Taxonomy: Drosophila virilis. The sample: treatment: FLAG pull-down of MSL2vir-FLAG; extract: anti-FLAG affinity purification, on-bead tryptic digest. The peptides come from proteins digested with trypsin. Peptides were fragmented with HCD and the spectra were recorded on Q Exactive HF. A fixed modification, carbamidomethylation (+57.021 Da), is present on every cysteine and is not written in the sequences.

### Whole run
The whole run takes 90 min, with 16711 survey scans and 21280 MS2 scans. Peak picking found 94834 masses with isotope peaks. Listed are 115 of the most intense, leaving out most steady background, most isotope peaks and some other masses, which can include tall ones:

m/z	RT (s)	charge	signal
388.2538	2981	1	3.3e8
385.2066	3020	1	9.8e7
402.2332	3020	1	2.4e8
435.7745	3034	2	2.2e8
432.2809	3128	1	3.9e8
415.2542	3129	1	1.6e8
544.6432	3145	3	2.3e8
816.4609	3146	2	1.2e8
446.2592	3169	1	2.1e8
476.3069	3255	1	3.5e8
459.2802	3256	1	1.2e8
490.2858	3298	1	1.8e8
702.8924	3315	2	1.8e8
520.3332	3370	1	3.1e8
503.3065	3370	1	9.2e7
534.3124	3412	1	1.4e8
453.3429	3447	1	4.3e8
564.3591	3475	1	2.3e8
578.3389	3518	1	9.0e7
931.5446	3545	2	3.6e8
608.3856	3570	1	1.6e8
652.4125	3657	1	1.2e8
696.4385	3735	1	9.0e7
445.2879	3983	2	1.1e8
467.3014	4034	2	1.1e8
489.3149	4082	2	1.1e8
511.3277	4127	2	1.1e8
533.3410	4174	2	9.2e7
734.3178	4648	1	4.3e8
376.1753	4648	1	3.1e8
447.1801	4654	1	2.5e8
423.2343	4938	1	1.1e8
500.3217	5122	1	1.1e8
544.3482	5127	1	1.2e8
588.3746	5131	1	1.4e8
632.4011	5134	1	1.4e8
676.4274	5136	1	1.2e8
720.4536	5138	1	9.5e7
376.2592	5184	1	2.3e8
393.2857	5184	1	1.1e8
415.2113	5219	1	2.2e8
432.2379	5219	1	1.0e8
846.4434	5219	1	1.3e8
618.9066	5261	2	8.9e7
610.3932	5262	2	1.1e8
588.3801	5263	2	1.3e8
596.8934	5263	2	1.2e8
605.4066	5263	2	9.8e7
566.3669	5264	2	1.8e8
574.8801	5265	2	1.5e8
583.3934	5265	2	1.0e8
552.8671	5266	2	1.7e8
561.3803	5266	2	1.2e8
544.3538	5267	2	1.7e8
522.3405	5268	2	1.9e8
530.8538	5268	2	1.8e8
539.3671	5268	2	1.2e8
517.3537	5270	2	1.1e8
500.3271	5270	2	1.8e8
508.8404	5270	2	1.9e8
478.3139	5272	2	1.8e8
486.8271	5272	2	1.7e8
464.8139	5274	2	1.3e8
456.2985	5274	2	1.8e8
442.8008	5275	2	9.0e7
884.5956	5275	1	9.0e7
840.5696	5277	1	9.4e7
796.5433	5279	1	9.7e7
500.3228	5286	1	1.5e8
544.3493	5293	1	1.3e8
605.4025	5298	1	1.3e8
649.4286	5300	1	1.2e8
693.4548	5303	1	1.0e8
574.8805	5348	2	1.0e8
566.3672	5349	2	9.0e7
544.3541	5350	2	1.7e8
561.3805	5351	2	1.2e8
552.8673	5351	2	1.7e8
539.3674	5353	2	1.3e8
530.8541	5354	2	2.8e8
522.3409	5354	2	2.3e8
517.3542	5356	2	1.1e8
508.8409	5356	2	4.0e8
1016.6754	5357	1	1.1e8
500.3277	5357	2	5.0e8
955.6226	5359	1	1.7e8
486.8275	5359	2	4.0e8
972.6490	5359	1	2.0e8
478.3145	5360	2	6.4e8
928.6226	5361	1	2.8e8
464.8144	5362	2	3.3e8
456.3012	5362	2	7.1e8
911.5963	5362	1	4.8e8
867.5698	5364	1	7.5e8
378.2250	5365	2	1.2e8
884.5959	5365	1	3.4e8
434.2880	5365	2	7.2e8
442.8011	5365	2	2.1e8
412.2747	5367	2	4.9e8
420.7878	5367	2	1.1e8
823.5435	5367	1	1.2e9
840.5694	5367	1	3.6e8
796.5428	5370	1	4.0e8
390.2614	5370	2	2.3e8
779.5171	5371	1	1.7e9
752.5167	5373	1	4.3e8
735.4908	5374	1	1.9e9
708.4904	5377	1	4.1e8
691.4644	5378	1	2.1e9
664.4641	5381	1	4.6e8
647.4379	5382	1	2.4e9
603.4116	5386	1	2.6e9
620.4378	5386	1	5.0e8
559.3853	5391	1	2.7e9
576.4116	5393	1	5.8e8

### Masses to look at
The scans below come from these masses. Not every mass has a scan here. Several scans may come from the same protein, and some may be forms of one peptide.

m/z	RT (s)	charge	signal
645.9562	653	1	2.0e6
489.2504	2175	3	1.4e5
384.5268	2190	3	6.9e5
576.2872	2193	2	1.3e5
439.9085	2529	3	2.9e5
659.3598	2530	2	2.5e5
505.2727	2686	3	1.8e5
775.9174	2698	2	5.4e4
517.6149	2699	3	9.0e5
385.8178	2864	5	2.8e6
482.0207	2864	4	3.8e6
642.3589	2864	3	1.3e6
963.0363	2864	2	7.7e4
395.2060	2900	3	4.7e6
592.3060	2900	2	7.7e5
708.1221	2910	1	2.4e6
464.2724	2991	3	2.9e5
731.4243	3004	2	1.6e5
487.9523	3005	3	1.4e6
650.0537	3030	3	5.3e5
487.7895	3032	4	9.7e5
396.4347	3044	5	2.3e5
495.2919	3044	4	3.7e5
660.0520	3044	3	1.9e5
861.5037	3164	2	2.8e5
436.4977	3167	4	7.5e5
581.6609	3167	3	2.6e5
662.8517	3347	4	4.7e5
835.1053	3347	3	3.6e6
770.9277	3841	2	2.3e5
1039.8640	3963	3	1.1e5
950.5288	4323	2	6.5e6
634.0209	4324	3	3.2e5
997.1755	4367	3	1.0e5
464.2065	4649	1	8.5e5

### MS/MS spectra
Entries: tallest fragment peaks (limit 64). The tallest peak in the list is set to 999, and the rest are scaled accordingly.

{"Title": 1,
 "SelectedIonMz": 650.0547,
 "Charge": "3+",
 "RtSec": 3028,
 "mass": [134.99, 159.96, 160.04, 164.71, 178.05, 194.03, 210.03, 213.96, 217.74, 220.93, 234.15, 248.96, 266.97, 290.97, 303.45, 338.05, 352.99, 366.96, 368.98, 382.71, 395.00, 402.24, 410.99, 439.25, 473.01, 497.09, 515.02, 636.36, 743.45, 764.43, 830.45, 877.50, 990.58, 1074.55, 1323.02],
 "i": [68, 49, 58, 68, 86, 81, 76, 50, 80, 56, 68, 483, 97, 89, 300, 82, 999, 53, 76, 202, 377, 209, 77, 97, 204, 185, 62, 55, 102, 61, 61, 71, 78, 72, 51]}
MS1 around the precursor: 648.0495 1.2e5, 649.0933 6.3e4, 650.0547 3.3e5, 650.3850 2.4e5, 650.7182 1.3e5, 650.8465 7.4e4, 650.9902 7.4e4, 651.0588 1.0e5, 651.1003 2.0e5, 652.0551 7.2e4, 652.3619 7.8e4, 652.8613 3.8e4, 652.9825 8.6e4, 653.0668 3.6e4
Ranked matches:
- ARAHSIQIIKVESIPASK (0.90)
Ion assignments: 402.24 (y4) | 382.71 (b7^2) | 439.25 (b8^2) | 990.58 (b9) | 877.50 (b8) | 234.15 (y2) | 830.45 (y8) | 764.43 (b7) | 636.36 (b6)

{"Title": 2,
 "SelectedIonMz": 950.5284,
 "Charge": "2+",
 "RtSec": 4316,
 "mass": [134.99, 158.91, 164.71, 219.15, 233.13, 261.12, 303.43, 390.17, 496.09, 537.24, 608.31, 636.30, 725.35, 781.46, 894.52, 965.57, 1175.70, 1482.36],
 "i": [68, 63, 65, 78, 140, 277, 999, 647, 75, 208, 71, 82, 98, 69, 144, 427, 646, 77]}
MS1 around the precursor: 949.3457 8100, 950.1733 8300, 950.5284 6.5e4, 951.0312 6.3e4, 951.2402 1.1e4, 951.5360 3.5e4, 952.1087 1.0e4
Ranked matches:
- KLEEPIALAPIPYEFVA (0.90)
Ion assignments: 390.17 (int PYE) | 1175.70 (b11) | 965.57 (b9) | 894.52 (b8) | 725.35 (y6) | 636.30 (int PYEFV) | 781.46 (b7)

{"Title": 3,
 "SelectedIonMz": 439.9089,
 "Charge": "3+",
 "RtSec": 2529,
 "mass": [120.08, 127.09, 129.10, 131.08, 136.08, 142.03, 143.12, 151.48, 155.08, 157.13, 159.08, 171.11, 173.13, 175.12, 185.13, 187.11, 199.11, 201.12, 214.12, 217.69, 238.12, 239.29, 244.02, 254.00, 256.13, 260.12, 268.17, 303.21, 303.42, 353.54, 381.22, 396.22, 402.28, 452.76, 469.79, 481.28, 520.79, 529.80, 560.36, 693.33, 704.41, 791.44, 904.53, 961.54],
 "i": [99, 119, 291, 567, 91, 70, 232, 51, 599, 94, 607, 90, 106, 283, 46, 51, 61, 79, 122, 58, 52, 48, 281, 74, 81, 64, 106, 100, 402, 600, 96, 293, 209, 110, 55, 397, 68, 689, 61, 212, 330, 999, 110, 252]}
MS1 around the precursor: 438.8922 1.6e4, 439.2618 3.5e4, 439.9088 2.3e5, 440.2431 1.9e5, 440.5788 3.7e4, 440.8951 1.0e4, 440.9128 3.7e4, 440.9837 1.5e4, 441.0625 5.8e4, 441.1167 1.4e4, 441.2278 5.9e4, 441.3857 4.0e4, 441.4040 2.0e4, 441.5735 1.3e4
Ranked matches:
- SATPGISGSSAVKR (0.99)
Ion assignments: 791.44 (y8) | 529.80 (y11^2) | 159.08 (b2) | 353.54 (y11^3) | 155.08 (int PG) | 131.08 (a2) | 481.28 (y10^2) | 704.41 (y7) | 396.22 (y8^2) | 175.12 (y1) | 961.54 (y10) | 143.12 (int GI-CO) | 402.28 (y3) | 127.09 (int PG-CO) | 452.76 (y9^2) | 904.53 (y9) | 268.17 (int PGI) | 173.13 (int IS-CO) | 303.21 (y2) | 171.11 (int GI) | 256.13 (int TPG) | 201.12 (int IS) | 520.79 (y11-H2O^2) | 260.12 (b3) | 199.11 (int TP) | 560.36 (y5) | 238.12 (int TPG-H2O)

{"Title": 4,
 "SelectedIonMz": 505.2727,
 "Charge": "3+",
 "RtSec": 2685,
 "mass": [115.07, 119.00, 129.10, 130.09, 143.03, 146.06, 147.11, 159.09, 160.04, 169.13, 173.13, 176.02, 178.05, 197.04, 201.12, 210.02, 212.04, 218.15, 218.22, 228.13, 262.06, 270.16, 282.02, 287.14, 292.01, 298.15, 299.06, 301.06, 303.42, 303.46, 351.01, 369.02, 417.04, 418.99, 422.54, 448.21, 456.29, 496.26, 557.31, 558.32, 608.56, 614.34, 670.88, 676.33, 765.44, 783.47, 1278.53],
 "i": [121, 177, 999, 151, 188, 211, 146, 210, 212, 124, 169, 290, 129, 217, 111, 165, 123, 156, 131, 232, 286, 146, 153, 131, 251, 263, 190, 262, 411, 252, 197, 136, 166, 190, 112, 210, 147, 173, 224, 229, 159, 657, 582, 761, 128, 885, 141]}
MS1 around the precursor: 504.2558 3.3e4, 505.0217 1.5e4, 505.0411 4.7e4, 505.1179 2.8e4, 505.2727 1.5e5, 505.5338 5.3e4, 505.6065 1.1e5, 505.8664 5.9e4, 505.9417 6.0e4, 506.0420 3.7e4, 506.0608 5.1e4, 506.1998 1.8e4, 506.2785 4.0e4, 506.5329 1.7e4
Ranked matches:
- (+42.01)-MLNSDKPKPTAAAK (0.99)
Ion assignments: 129.10 (y1-H2O) | 783.47 (y8) | 614.34 (y12^2) | 670.88 (y13^2) | 558.32 (y6) | 557.31 (y11^2) | 146.06 (a1) | 218.15 (y2) | 130.09 (y1-NH3) | 456.29 (y9^2) | 147.11 (y1) | 287.14 (b2) | 201.12 (y2-NH3)

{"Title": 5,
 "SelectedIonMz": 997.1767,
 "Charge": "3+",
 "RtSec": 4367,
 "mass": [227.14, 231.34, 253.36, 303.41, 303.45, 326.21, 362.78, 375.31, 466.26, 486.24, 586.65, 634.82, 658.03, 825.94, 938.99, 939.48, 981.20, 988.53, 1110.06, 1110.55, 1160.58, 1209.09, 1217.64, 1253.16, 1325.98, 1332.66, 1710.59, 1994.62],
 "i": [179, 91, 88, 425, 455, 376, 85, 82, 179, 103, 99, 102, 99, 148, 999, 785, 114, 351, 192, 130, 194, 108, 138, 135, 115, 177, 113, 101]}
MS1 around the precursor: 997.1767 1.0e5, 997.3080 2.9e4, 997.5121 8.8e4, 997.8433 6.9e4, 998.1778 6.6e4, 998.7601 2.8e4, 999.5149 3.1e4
Ranked matches:
- (+42.01)-ALVCALTNEVPESPVVSPYSGAVFERR (0.90)
Ion assignments: 938.99 (y17^2) | 326.21 (b3) | 988.53 (y18^2) | 1160.58 (y21^2) | 1110.06 (y20^2) | 227.14 (b2) | 1332.66 (y24^2) | 825.94 (y15^2) | 486.24 (b4) | 634.82 (y11^2)

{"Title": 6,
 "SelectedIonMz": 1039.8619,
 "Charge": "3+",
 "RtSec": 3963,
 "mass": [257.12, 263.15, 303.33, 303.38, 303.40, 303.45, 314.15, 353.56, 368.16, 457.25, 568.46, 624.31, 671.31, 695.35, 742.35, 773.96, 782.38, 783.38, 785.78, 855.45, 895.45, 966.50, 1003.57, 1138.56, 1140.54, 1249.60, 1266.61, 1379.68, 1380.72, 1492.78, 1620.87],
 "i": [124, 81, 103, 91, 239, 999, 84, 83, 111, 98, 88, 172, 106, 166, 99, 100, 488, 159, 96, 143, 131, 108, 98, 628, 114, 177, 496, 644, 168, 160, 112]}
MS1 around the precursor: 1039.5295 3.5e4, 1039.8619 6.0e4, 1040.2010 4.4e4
Ranked matches:
- SQQQQAALSAGLQNAQILQGDALSAGGYATR as its M+1 isotope (0.75)
- SQQQQAALSAGLQN(+0.98)AQILQGDALSAGGYATR (0.10)
The extra dalton could be deamidation or an isotope peak.
Ion assignments for the first candidate: 1379.68 (y14) | 1138.56 (y12) | 1266.61 (y13) | 782.38 (y8) | 1249.60 (y13-NH3) | 624.31 (y6) | 695.35 (y7) | 1492.78 (y15) | 855.45 (b8) | 895.45 (y9) | 257.12 (int QQ) | 966.50 (y10) | 671.31 (b6) | 742.35 (b7) | 314.15 (int QNA)

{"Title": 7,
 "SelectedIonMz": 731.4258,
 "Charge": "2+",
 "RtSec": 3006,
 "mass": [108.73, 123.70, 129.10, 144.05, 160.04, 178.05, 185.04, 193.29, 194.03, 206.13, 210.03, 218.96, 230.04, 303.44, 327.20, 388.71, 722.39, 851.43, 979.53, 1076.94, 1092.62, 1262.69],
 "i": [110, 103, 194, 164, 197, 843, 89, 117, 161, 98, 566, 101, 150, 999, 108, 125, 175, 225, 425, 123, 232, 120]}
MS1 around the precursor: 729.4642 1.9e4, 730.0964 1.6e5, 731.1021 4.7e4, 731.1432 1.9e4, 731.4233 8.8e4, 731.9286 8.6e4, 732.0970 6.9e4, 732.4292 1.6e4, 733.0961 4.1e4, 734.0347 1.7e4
Ranked matches:
- AKGLLKEYEVVGR (0.90)
Ion assignments: 979.53 (y8) | 1092.62 (y9) | 851.43 (y7) | 722.39 (y6) | 1262.69 (y11)

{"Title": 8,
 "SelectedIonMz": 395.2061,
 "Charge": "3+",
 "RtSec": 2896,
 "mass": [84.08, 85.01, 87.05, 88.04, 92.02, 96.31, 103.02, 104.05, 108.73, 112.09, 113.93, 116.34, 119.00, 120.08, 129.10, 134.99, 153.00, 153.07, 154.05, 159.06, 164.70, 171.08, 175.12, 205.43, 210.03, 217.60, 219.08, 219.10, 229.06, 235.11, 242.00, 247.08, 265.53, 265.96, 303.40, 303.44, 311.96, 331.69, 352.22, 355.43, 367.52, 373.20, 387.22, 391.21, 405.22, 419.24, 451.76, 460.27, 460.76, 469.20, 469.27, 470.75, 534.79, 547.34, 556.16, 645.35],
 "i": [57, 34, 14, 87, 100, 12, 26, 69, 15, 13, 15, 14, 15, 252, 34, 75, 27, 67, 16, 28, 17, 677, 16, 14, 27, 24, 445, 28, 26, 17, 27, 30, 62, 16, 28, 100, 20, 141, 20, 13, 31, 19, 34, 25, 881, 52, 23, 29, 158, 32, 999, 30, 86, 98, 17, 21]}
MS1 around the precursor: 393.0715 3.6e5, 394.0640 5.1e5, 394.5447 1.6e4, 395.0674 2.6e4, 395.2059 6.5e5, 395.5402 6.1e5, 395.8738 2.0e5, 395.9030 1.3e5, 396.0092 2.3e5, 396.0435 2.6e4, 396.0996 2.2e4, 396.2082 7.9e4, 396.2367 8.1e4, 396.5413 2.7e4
Ranked matches:
- DMFSRPFRK (0.85)
Ion assignments: 469.27 (y7^2) | 219.08 (a2) | 120.08 (imm. F) | 460.76 (y7-NH3^2) | 547.34 (y4) | 88.04 (a1) | 534.79 (y8^2) | 104.05 (imm. M) | 84.08 (imm. K-NH3) | 129.10 (y1-H2O) | 387.22 (y6-NH3^2) | 247.08 (b2) | 460.27 (y7-H2O^2) | 229.06 (b2-H2O) | 391.21 (int FSR) | 352.22 (y5^2) | 235.11 (int FS) | 112.09 (imm. R-NH3)

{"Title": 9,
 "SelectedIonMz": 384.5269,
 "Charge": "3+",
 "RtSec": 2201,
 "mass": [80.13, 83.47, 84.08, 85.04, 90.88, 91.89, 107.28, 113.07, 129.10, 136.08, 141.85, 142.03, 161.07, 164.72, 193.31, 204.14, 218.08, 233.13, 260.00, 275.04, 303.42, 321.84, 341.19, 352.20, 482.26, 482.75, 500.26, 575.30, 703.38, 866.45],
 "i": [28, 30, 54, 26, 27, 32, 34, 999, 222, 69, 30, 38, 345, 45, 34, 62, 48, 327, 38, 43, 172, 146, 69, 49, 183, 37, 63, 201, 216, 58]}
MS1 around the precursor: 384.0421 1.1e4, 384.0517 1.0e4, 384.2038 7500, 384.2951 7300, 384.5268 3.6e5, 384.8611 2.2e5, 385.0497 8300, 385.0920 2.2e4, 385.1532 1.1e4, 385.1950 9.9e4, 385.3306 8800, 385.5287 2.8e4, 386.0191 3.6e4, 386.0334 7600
Ranked matches:
- GMPYKAYHGK (0.99)
Ion assignments: 161.07 (a2) | 129.10 (y1-H2O) | 703.38 (y6) | 575.30 (y5) | 482.26 (y8^2) | 321.84 (y8^3) | 341.19 (y3) | 136.08 (imm. Y) | 500.26 (int KAYH) | 204.14 (y2) | 866.45 (y7) | 84.08 (imm. K-NH3) | 352.20 (y6^2)

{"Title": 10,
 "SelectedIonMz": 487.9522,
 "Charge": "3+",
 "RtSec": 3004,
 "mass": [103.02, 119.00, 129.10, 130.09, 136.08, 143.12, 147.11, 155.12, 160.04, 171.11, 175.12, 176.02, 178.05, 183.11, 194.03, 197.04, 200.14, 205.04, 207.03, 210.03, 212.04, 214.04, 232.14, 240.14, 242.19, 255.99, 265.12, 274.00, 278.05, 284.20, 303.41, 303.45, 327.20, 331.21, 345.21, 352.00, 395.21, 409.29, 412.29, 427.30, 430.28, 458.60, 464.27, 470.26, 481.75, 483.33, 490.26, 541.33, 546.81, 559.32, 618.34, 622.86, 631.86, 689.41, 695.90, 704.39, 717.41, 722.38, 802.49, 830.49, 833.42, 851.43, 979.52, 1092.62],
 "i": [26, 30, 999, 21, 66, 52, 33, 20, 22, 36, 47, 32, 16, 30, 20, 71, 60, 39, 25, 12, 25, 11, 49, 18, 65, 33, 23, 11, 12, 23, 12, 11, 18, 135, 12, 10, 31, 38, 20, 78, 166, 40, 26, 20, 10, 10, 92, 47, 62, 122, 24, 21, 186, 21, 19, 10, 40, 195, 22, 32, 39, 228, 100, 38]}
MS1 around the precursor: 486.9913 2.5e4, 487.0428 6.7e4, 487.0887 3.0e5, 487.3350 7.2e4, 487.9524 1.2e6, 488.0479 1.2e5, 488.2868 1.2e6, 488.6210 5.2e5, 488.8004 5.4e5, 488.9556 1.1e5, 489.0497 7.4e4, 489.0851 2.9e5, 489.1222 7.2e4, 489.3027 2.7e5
Same neutral mass as scan 7, in a different charge state and at about the same time. The peaks in common include that scan's y6, y7 and y8.
Ranked matches:
- AKGLLKEYEVVGR (0.99)
Ion assignments: 851.43 (y7) | 722.38 (y6) | 631.86 (y11^2) | 430.28 (y4) | 331.21 (y3) | 559.32 (y5) | 979.52 (y8) | 490.26 (y8^2) | 136.08 (imm. Y) | 242.19 (int LK) | 546.81 (y9^2) | 200.14 (b2) | 143.12 (int GL-CO) | 232.14 (y2) | 175.12 (y1) | 833.42 (y7-H2O) | 171.11 (int GL) | 183.11 (b2-NH3) | 464.27 (y12^3) | 284.20 (int GLL) | 622.86 (y11-H2O^2) | 412.29 (int KGLL) | 695.90 (y12^2) | 240.14 (b3-NH3) | 481.75 (y8-NH3^2) | 483.33 (b5)

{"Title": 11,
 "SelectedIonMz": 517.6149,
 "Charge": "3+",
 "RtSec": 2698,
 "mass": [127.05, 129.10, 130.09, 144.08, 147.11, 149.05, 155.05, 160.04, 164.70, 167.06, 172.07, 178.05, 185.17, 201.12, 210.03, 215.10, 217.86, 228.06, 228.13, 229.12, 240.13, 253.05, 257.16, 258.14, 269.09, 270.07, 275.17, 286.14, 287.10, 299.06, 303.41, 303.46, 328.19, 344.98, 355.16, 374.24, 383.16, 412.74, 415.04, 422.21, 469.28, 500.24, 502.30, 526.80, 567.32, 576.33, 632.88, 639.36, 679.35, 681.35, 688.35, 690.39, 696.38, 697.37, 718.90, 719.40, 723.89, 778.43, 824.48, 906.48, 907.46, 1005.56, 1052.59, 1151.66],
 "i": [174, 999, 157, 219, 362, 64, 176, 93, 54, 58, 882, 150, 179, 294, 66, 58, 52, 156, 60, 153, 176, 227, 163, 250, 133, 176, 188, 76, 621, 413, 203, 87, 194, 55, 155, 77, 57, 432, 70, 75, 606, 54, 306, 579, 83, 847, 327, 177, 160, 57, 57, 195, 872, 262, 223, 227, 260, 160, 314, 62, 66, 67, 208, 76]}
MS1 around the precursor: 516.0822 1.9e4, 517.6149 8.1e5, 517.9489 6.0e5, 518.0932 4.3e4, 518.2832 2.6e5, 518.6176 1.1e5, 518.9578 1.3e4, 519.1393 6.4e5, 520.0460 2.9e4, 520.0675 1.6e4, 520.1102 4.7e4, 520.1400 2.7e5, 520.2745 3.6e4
Ranked matches:
- NGDIVDIKGHGAVQK (0.99)
Ion assignments: 129.10 (y1-H2O) | 172.07 (b2) | 696.38 (y7) | 576.33 (y11^2) | 287.10 (b3) | 469.28 (y9^2) | 526.80 (y10^2) | 412.74 (y8^2) | 147.11 (y1) | 632.88 (y12^2) | 824.48 (y8) | 502.30 (y5) | 201.12 (int DI-CO) | 258.14 (y2-NH3) | 719.40 (y14^2+i) | 718.90 (y14^2) | 144.08 (a2) | 1052.59 (y10) | 690.39 (y13^2) | 328.19 (int DIV) | 275.17 (y2) | 639.36 (y6) | 270.07 (b3-NH3) | 155.05 (b2-NH3) | 257.16 (y2-H2O) | 679.35 (y7-NH3) | 130.09 (y1-NH3) | 229.12 (int DI) | 269.09 (b3-H2O) | 374.24 (y3) | 286.14 (int GDI) | 1151.66 (y11) | 228.13 (int VQ) | 215.10 (int VD) | 383.16 (b4-NH3)

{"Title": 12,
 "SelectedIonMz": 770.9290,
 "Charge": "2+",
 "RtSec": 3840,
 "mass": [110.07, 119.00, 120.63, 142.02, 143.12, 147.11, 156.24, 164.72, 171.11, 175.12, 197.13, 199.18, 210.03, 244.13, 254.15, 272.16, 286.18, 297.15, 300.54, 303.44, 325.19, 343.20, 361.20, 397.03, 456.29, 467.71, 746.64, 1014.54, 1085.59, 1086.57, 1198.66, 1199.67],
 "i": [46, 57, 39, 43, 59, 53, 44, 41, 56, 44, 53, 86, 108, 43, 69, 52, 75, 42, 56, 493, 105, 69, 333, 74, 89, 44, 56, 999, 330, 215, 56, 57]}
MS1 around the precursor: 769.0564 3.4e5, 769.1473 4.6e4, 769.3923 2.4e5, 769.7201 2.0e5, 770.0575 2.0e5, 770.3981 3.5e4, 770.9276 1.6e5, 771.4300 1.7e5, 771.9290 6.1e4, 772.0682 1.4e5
Ranked matches:
- AVTALAPVVTAADWR (0.99)
Ion assignments: 1014.54 (y9) | 361.20 (y2) | 1085.59 (y10) | 325.19 (b4-H2O) | 456.29 (b5) | 286.18 (int TAL) | 254.15 (b3-H2O) | 343.20 (b4) | 143.12 (a2) | 1199.67 (y11+i) | 1198.66 (y11) | 171.11 (b2) | 197.13 (int PV) | 272.16 (b3) | 175.12 (y1) | 244.13 (int TAA)

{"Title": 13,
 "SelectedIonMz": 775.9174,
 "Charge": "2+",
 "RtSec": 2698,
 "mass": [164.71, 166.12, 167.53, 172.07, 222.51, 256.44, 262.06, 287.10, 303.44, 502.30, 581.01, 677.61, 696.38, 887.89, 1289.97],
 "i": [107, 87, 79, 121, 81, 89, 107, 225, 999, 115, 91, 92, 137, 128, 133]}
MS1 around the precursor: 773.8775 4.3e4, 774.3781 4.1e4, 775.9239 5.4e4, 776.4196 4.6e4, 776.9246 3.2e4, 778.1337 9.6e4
The same neutral mass as scan 11, in a different charge state and at about the same time. The peaks in common include that scan's b2, b3, y5 and y7.
Ranked matches:
- NGDIVDIKGHGAVQK (0.90)
Ion assignments: 287.10 (b3) | 696.38 (y7) | 172.07 (b2) | 502.30 (y5)

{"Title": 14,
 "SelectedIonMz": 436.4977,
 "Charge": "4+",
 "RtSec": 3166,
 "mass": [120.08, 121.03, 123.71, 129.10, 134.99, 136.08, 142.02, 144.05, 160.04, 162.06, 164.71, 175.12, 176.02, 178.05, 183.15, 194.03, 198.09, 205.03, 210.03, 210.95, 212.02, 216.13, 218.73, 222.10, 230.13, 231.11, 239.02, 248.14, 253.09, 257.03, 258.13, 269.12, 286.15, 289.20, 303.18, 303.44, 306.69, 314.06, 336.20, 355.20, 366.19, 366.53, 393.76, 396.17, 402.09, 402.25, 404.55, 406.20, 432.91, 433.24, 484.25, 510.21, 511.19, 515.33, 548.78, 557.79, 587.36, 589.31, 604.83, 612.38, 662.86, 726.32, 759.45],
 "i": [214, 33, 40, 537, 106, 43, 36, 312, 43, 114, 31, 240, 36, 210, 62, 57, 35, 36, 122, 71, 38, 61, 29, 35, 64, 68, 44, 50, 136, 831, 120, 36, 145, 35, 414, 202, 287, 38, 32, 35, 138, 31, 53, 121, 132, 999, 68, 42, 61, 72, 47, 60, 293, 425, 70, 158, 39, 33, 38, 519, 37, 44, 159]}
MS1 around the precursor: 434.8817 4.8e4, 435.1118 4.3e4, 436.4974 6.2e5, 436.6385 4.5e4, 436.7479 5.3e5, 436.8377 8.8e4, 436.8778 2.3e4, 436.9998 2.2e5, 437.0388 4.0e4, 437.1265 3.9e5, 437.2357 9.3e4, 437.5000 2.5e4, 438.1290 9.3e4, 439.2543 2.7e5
Ranked matches:
- QFHDSKIKFPLVQR (0.99)
Ion assignments: 402.25 (y3) | 612.38 (y5) | 515.33 (y4) | 303.18 (y2) | 511.19 (b4-NH3) | 306.69 (y5^2) | 175.12 (y1) | 120.08 (imm. F) | 759.45 (y6) | 557.79 (b9-NH3^2) | 286.15 (b7^3) | 253.09 (int HD) | 396.17 (b3-NH3) | 258.13 (b2-H2O) | 216.13 (int SK) | 510.21 (b4-H2O) | 248.14 (a2) | 484.25 (b8-NH3^2) | 726.32 (b6-NH3) | 662.86 (b11-NH3^2) | 198.09 (b3-H2O^2)

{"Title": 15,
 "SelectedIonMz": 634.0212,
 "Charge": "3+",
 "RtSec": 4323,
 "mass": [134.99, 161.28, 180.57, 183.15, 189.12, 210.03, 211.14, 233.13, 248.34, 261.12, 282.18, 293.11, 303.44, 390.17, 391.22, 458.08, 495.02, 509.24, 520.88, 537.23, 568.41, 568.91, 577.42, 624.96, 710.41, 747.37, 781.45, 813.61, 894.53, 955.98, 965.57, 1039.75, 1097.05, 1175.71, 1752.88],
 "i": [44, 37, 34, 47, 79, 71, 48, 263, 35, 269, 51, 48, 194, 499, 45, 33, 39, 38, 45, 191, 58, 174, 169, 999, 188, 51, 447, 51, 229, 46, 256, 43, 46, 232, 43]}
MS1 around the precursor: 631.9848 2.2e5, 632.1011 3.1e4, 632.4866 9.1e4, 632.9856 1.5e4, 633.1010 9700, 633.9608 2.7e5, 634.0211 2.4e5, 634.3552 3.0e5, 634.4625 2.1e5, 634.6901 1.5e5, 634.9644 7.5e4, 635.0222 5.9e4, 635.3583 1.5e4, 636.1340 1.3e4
Same neutral mass as scan 2, in a different charge state and at about the same time. The peaks in common include that scan's b7, b8, b9 and b11.
Ranked matches:
- KLEEPIALAPIPYEFVA (0.90)
Ion assignments: 390.17 (int PYE) | 781.45 (b7) | 965.57 (b9) | 1175.71 (b11) | 894.53 (b8) | 537.23 (int PYEF) | 710.41 (b6) | 189.12 (y2) | 282.18 (int PIA) | 747.37 (int PIPYEF) | 391.22 (b7^2)

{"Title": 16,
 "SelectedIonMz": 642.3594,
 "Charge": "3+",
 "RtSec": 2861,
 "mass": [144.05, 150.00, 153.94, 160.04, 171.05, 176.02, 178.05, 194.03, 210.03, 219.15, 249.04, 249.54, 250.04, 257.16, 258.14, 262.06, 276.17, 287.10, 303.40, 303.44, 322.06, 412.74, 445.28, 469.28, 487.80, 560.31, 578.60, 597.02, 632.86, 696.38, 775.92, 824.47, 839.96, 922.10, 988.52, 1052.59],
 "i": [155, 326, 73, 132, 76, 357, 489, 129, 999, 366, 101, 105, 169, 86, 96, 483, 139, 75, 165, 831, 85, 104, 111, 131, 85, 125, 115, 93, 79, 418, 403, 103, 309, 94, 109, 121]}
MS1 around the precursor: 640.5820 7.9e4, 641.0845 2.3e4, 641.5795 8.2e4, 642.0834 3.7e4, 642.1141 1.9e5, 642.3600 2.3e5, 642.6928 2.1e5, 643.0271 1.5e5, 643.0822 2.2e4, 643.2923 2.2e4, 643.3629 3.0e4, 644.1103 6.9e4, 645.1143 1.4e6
Compared with scan 11, the neutral mass is about 374.23 Da heavier. Shared peaks include that scan's y7, y8, y8^2, y9^2 and y10.
Ranked matches:
- VFKNGDIVDIKGHGAVQK (0.90)
Ion assignments: 696.38 (y7) | 775.92 (y15^2) | 219.15 (a2) | 839.96 (y16^2) | 469.28 (y9^2) | 560.31 (y16^3) | 1052.59 (y10) | 445.28 (y4) | 988.52 (b9) | 412.74 (y8^2) | 824.47 (y8) | 258.14 (y2-NH3) | 257.16 (y2-H2O) | 287.10 (int NGD)

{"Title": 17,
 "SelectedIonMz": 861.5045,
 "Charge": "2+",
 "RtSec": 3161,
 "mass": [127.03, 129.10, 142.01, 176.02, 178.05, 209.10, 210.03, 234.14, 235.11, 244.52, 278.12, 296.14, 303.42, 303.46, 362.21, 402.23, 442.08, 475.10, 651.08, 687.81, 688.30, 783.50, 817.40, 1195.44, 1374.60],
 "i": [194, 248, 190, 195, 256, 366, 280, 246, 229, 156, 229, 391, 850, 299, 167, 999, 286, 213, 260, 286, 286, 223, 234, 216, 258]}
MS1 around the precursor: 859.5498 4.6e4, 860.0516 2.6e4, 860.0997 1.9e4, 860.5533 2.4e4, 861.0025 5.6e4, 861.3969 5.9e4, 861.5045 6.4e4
Ranked matches:
- AHSIQIIKVESIPASK as its M+1 isotope (0.85)
Ion assignments: 402.23 (y4) | 296.14 (b3) | 209.10 (b2) | 129.10 (y1-H2O) | 234.14 (y2) | 278.12 (b3-H2O)

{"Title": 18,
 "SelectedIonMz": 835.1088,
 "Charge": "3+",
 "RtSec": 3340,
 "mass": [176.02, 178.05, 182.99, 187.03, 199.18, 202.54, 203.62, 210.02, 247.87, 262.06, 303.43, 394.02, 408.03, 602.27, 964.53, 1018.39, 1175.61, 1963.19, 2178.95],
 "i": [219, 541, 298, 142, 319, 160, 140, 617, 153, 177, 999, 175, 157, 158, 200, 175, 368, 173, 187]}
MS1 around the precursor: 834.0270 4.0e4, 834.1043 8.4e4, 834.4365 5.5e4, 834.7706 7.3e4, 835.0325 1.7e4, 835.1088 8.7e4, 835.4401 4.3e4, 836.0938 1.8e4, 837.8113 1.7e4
Ranked matches: unassigned

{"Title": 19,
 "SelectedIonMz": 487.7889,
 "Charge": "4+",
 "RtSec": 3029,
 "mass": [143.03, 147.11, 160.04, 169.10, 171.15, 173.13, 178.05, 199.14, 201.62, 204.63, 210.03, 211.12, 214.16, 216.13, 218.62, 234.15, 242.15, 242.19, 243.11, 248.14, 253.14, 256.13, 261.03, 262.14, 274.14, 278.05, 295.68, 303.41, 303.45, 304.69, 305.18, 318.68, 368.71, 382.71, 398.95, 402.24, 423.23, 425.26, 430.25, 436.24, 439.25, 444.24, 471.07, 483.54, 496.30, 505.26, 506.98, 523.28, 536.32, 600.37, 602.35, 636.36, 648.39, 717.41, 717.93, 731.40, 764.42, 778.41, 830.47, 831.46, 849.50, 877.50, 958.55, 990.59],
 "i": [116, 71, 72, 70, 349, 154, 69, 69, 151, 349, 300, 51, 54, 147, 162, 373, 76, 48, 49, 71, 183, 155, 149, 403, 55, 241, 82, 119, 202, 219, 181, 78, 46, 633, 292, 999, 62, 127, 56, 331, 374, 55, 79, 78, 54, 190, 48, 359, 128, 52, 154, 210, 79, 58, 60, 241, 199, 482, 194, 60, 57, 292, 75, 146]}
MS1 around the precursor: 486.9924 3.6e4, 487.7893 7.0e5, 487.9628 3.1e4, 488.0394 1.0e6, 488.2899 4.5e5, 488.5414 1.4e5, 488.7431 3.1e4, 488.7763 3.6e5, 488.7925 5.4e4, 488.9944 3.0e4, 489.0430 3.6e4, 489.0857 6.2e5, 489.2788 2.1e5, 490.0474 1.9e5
The same neutral mass as scan 1, in a different charge state and at about the same time. Shared peaks include that scan's b7, b7^2, b8, b8^2, b9, y2, y4 and y8.
Ranked matches:
- ARAHSIQIIKVESIPASK (0.99)
Ion assignments: 402.24 (y4) | 382.71 (b7^2) | 262.14 (b5^2) | 439.25 (b8^2) | 234.15 (y2) | 523.28 (b5) | 436.24 (b4) | 877.50 (b8) | 731.40 (y7) | 636.36 (b6) | 764.42 (b7) | 830.47 (y8) | 505.26 (b5-H2O) | 253.14 (b5-H2O^2) | 305.18 (y3) | 218.62 (b4^2) | 256.13 (int PAS) | 602.35 (y6) | 201.62 (y4^2) | 216.13 (y2-H2O) | 990.59 (b9) | 536.32 (y10^2) | 648.39 (y12-NH3^2) | 318.68 (b6^2) | 483.54 (precursor-NH3^4) | 242.15 (int IQ) | 958.55 (y9) | 147.11 (y1) | 169.10 (int PA) | 717.41 (b13^2) | 849.50 (b16-NH3^2) | 430.25 (b8-H2O^2) | 444.24 (int KVES) | 214.16 (int IQ-CO) | 600.37 (b11-H2O^2) | 211.12 (b2-NH3) | 242.19 (int IK)

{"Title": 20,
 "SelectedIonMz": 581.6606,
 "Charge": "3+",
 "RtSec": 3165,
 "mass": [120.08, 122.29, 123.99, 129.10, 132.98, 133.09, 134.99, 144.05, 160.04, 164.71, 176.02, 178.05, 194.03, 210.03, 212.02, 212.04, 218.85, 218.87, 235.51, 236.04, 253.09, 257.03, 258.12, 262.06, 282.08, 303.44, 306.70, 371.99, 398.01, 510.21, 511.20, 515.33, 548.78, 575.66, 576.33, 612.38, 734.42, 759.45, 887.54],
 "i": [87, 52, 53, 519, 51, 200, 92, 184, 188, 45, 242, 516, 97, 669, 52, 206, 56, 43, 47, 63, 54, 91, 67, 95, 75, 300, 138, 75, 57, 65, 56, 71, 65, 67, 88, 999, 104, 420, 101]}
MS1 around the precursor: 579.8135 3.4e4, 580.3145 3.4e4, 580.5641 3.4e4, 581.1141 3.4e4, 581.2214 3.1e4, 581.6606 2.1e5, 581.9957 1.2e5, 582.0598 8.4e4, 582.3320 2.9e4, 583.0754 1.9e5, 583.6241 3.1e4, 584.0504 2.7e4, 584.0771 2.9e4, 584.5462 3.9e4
The same neutral mass as scan 14, at another charge and at about the same time. The peaks in common include scan 14's y4, y5, y5^2 and y6.
Ranked matches:
- QFHDSKIKFPLVQR (0.90)
Ion assignments: 612.38 (y5) | 759.45 (y6) | 306.70 (y5^2) | 734.42 (y12^2) | 887.54 (y7) | 120.08 (imm. F) | 515.33 (y4) | 575.66 (precursor-H2O^3) | 258.12 (b2-H2O) | 510.21 (b4-H2O) | 511.20 (b4-NH3)

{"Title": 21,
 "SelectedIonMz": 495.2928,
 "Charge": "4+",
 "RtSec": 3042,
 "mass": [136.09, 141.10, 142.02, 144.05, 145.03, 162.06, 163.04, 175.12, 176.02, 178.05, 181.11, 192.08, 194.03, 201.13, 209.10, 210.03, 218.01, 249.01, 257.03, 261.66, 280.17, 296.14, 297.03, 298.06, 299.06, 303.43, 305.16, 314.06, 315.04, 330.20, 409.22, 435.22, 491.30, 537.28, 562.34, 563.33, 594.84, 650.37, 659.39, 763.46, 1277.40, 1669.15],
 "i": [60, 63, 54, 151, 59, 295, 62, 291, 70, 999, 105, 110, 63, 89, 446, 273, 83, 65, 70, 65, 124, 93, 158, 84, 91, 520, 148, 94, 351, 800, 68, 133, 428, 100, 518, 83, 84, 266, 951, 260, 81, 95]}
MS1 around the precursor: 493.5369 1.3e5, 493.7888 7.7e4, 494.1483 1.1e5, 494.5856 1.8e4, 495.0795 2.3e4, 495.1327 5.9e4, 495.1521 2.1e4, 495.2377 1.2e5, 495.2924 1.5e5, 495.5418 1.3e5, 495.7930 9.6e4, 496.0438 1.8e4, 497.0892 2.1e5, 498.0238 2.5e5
Ranked matches:
- AHSIQIIKVESIPASKTR (0.99)
Ion assignments: 659.39 (y6) | 330.20 (y6^2) | 562.34 (y5) | 209.10 (b2) | 491.30 (y4) | 175.12 (y1) | 650.37 (b6) | 763.46 (b7) | 181.11 (a2) | 537.28 (b5) | 296.14 (b3) | 201.13 (int SI) | 594.84 (b11-H2O^2) | 409.22 (b4)

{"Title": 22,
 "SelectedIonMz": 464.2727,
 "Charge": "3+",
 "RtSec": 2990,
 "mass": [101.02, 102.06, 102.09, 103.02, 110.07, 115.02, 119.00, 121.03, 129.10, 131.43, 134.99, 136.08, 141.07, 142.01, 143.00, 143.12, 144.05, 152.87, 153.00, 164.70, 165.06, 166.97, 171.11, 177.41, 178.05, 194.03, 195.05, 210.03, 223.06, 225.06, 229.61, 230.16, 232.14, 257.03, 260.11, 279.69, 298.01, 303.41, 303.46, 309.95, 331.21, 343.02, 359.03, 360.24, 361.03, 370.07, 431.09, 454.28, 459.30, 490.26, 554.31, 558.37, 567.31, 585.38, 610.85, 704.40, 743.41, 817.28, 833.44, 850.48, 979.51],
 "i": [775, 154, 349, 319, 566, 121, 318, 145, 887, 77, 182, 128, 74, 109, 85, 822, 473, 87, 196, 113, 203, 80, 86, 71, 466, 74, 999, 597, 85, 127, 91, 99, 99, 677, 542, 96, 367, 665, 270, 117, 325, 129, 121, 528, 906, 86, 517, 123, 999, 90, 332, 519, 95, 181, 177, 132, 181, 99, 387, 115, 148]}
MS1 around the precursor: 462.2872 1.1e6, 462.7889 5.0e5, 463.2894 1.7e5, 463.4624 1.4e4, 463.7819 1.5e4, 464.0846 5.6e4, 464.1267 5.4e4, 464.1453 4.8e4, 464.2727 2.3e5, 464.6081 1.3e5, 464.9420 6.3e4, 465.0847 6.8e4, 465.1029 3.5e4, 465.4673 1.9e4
Ranked matches:
- GLLKEYEVVGRK (0.99)
Ion assignments: 459.30 (y4) | 129.10 (y1-H2O) | 143.12 (a2) | 360.24 (y3) | 558.37 (y5) | 833.44 (b7) | 554.31 (y9^2) | 610.85 (y10^2) | 102.06 (imm. E) | 979.51 (y8) | 704.40 (b6) | 136.08 (imm. Y) | 850.48 (y7) | 230.16 (y4^2) | 279.69 (y5^2) | 490.26 (y8^2) | 171.11 (b2)

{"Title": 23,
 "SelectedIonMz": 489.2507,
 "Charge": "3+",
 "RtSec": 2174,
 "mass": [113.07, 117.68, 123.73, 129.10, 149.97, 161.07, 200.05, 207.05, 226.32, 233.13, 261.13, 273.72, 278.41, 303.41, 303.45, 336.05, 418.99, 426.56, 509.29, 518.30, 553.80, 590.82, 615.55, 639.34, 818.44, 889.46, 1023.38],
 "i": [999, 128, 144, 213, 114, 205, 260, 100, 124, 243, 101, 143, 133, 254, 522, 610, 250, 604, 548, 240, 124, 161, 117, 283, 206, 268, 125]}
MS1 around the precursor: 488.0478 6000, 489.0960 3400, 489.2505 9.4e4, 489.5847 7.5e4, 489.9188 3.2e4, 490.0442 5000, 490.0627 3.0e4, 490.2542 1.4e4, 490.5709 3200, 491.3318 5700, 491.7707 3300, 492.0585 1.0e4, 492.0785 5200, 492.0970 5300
Relative to scan 9, this peptide measures about 314.17 Da heavier. Shifted by that mass, divided by the ion's charge: scan 9's y2 to 518.30 (y5 here), y5 to 889.46 (y8 here), y6^2 to 509.29 (y9^2 here), y8^2 to 639.34 (y11^2 here), y8^3 to 426.56 (y11^3 here).
Ranked matches:
- GMPYKAYHGKTGR (0.99)
Ion assignments: 426.56 (y11^3) | 509.29 (y9^2) | 639.34 (y11^2) | 889.46 (y8) | 518.30 (y5) | 818.44 (y7) | 161.07 (a2) | 590.82 (y10^2)

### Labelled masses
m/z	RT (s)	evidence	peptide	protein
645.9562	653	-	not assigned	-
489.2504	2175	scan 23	GMPYKAYHGKTGR	Large ribosomal subunit protein eL21 (B4LQQ0)
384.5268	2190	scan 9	GMPYKAYHGK	Large ribosomal subunit protein eL21 (B4LQQ0)
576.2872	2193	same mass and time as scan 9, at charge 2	GMPYKAYHGK	Large ribosomal subunit protein eL21 (B4LQQ0)
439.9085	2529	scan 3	SATPGISGSSAVKR	Uncharacterized protein, isoform A (B4LLN7)
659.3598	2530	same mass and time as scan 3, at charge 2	SATPGISGSSAVKR	Uncharacterized protein, isoform A (B4LLN7)
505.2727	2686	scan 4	(+42.01)-MLNSDKPKPTAAAK	PUM-HD domain-containing protein (B4MCX2)
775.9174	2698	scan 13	NGDIVDIKGHGAVQK	Large ribosomal subunit protein eL21 (B4LQQ0)
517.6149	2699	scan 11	NGDIVDIKGHGAVQK	Large ribosomal subunit protein eL21 (B4LQQ0)
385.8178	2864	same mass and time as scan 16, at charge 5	VFKNGDIVDIKGHGAVQK	Large ribosomal subunit protein eL21 (B4LQQ0)
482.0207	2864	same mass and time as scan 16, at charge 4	VFKNGDIVDIKGHGAVQK	Large ribosomal subunit protein eL21 (B4LQQ0)
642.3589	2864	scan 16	VFKNGDIVDIKGHGAVQK	Large ribosomal subunit protein eL21 (B4LQQ0)
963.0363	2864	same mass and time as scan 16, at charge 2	VFKNGDIVDIKGHGAVQK	Large ribosomal subunit protein eL21 (B4LQQ0)
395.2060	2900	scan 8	DMFSRPFRK	Large ribosomal subunit protein eL21 (B4LQQ0)
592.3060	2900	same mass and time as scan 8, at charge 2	DMFSRPFRK	Large ribosomal subunit protein eL21 (B4LQQ0)
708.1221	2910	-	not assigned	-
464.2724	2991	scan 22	GLLKEYEVVGRK	60S ribosomal protein L18a (B4LQ31)
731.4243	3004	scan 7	AKGLLKEYEVVGR	60S ribosomal protein L18a (B4LQ31)
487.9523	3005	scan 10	AKGLLKEYEVVGR	60S ribosomal protein L18a (B4LQ31)
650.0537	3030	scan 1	ARAHSIQIIKVESIPASK	60S ribosomal protein L18a (B4LQ31)
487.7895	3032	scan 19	ARAHSIQIIKVESIPASK	60S ribosomal protein L18a (B4LQ31)
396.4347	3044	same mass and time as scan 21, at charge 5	AHSIQIIKVESIPASKTR	60S ribosomal protein L18a (B4LQ31)
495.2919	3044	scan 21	AHSIQIIKVESIPASKTR	60S ribosomal protein L18a (B4LQ31)
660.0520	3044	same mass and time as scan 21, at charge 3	AHSIQIIKVESIPASKTR	60S ribosomal protein L18a (B4LQ31)
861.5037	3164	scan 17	AHSIQIIKVESIPASK as its M+1 isotope	60S ribosomal protein L18a (B4LQ31)
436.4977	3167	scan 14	QFHDSKIKFPLVQR	60S ribosomal protein L18a (B4LQ31)
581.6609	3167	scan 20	QFHDSKIKFPLVQR	60S ribosomal protein L18a (B4LQ31)
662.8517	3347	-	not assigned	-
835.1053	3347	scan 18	not assigned	-
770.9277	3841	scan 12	AVTALAPVVTAADWR	PUM-HD domain-containing protein (B4MCX2)
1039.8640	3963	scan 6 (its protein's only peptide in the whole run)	SQQQQAALSAGLQNAQILQGDALSAGGYATR as its M+1 isotope (uncertain)	Protein lingerer (A0A0Q9WFB0) (rests on one peptide)
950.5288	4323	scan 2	KLEEPIALAPIPYEFVA	Large ribosomal subunit protein eL21 (B4LQQ0)
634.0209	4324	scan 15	KLEEPIALAPIPYEFVA	Large ribosomal subunit protein eL21 (B4LQQ0)
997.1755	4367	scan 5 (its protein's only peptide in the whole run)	(+42.01)-ALVCALTNEVPESPVVSPYSGAVFERR	Pre-mRNA-processing factor 19 (B4LNJ0) (rests on one peptide)
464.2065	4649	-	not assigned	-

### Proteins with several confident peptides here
- Scans 1, 7, 10, 14, 17, 19, 20, 21 and 22: 6 peptides of 60S ribosomal protein L18a (Dvir\GJ20900, B4LQ31). These scans cover residues 3-16, 119-138 and 144-157 of its 177 residues.
- Scans 2, 8, 9, 11, 13, 15, 16 and 23: 6 peptides of Large ribosomal subunit protein eL21 (Dvir\GJ15013, B4LQQ0). These scans cover residues 13-21, 33-63 and 143-159 of its 159 residues.
- Scans 4 and 12: 2 peptides of PUM-HD domain-containing protein (Dvir\GJ15324, B4MCX2). These scans cover residues 1-14 and 485-499 of its 672 residues.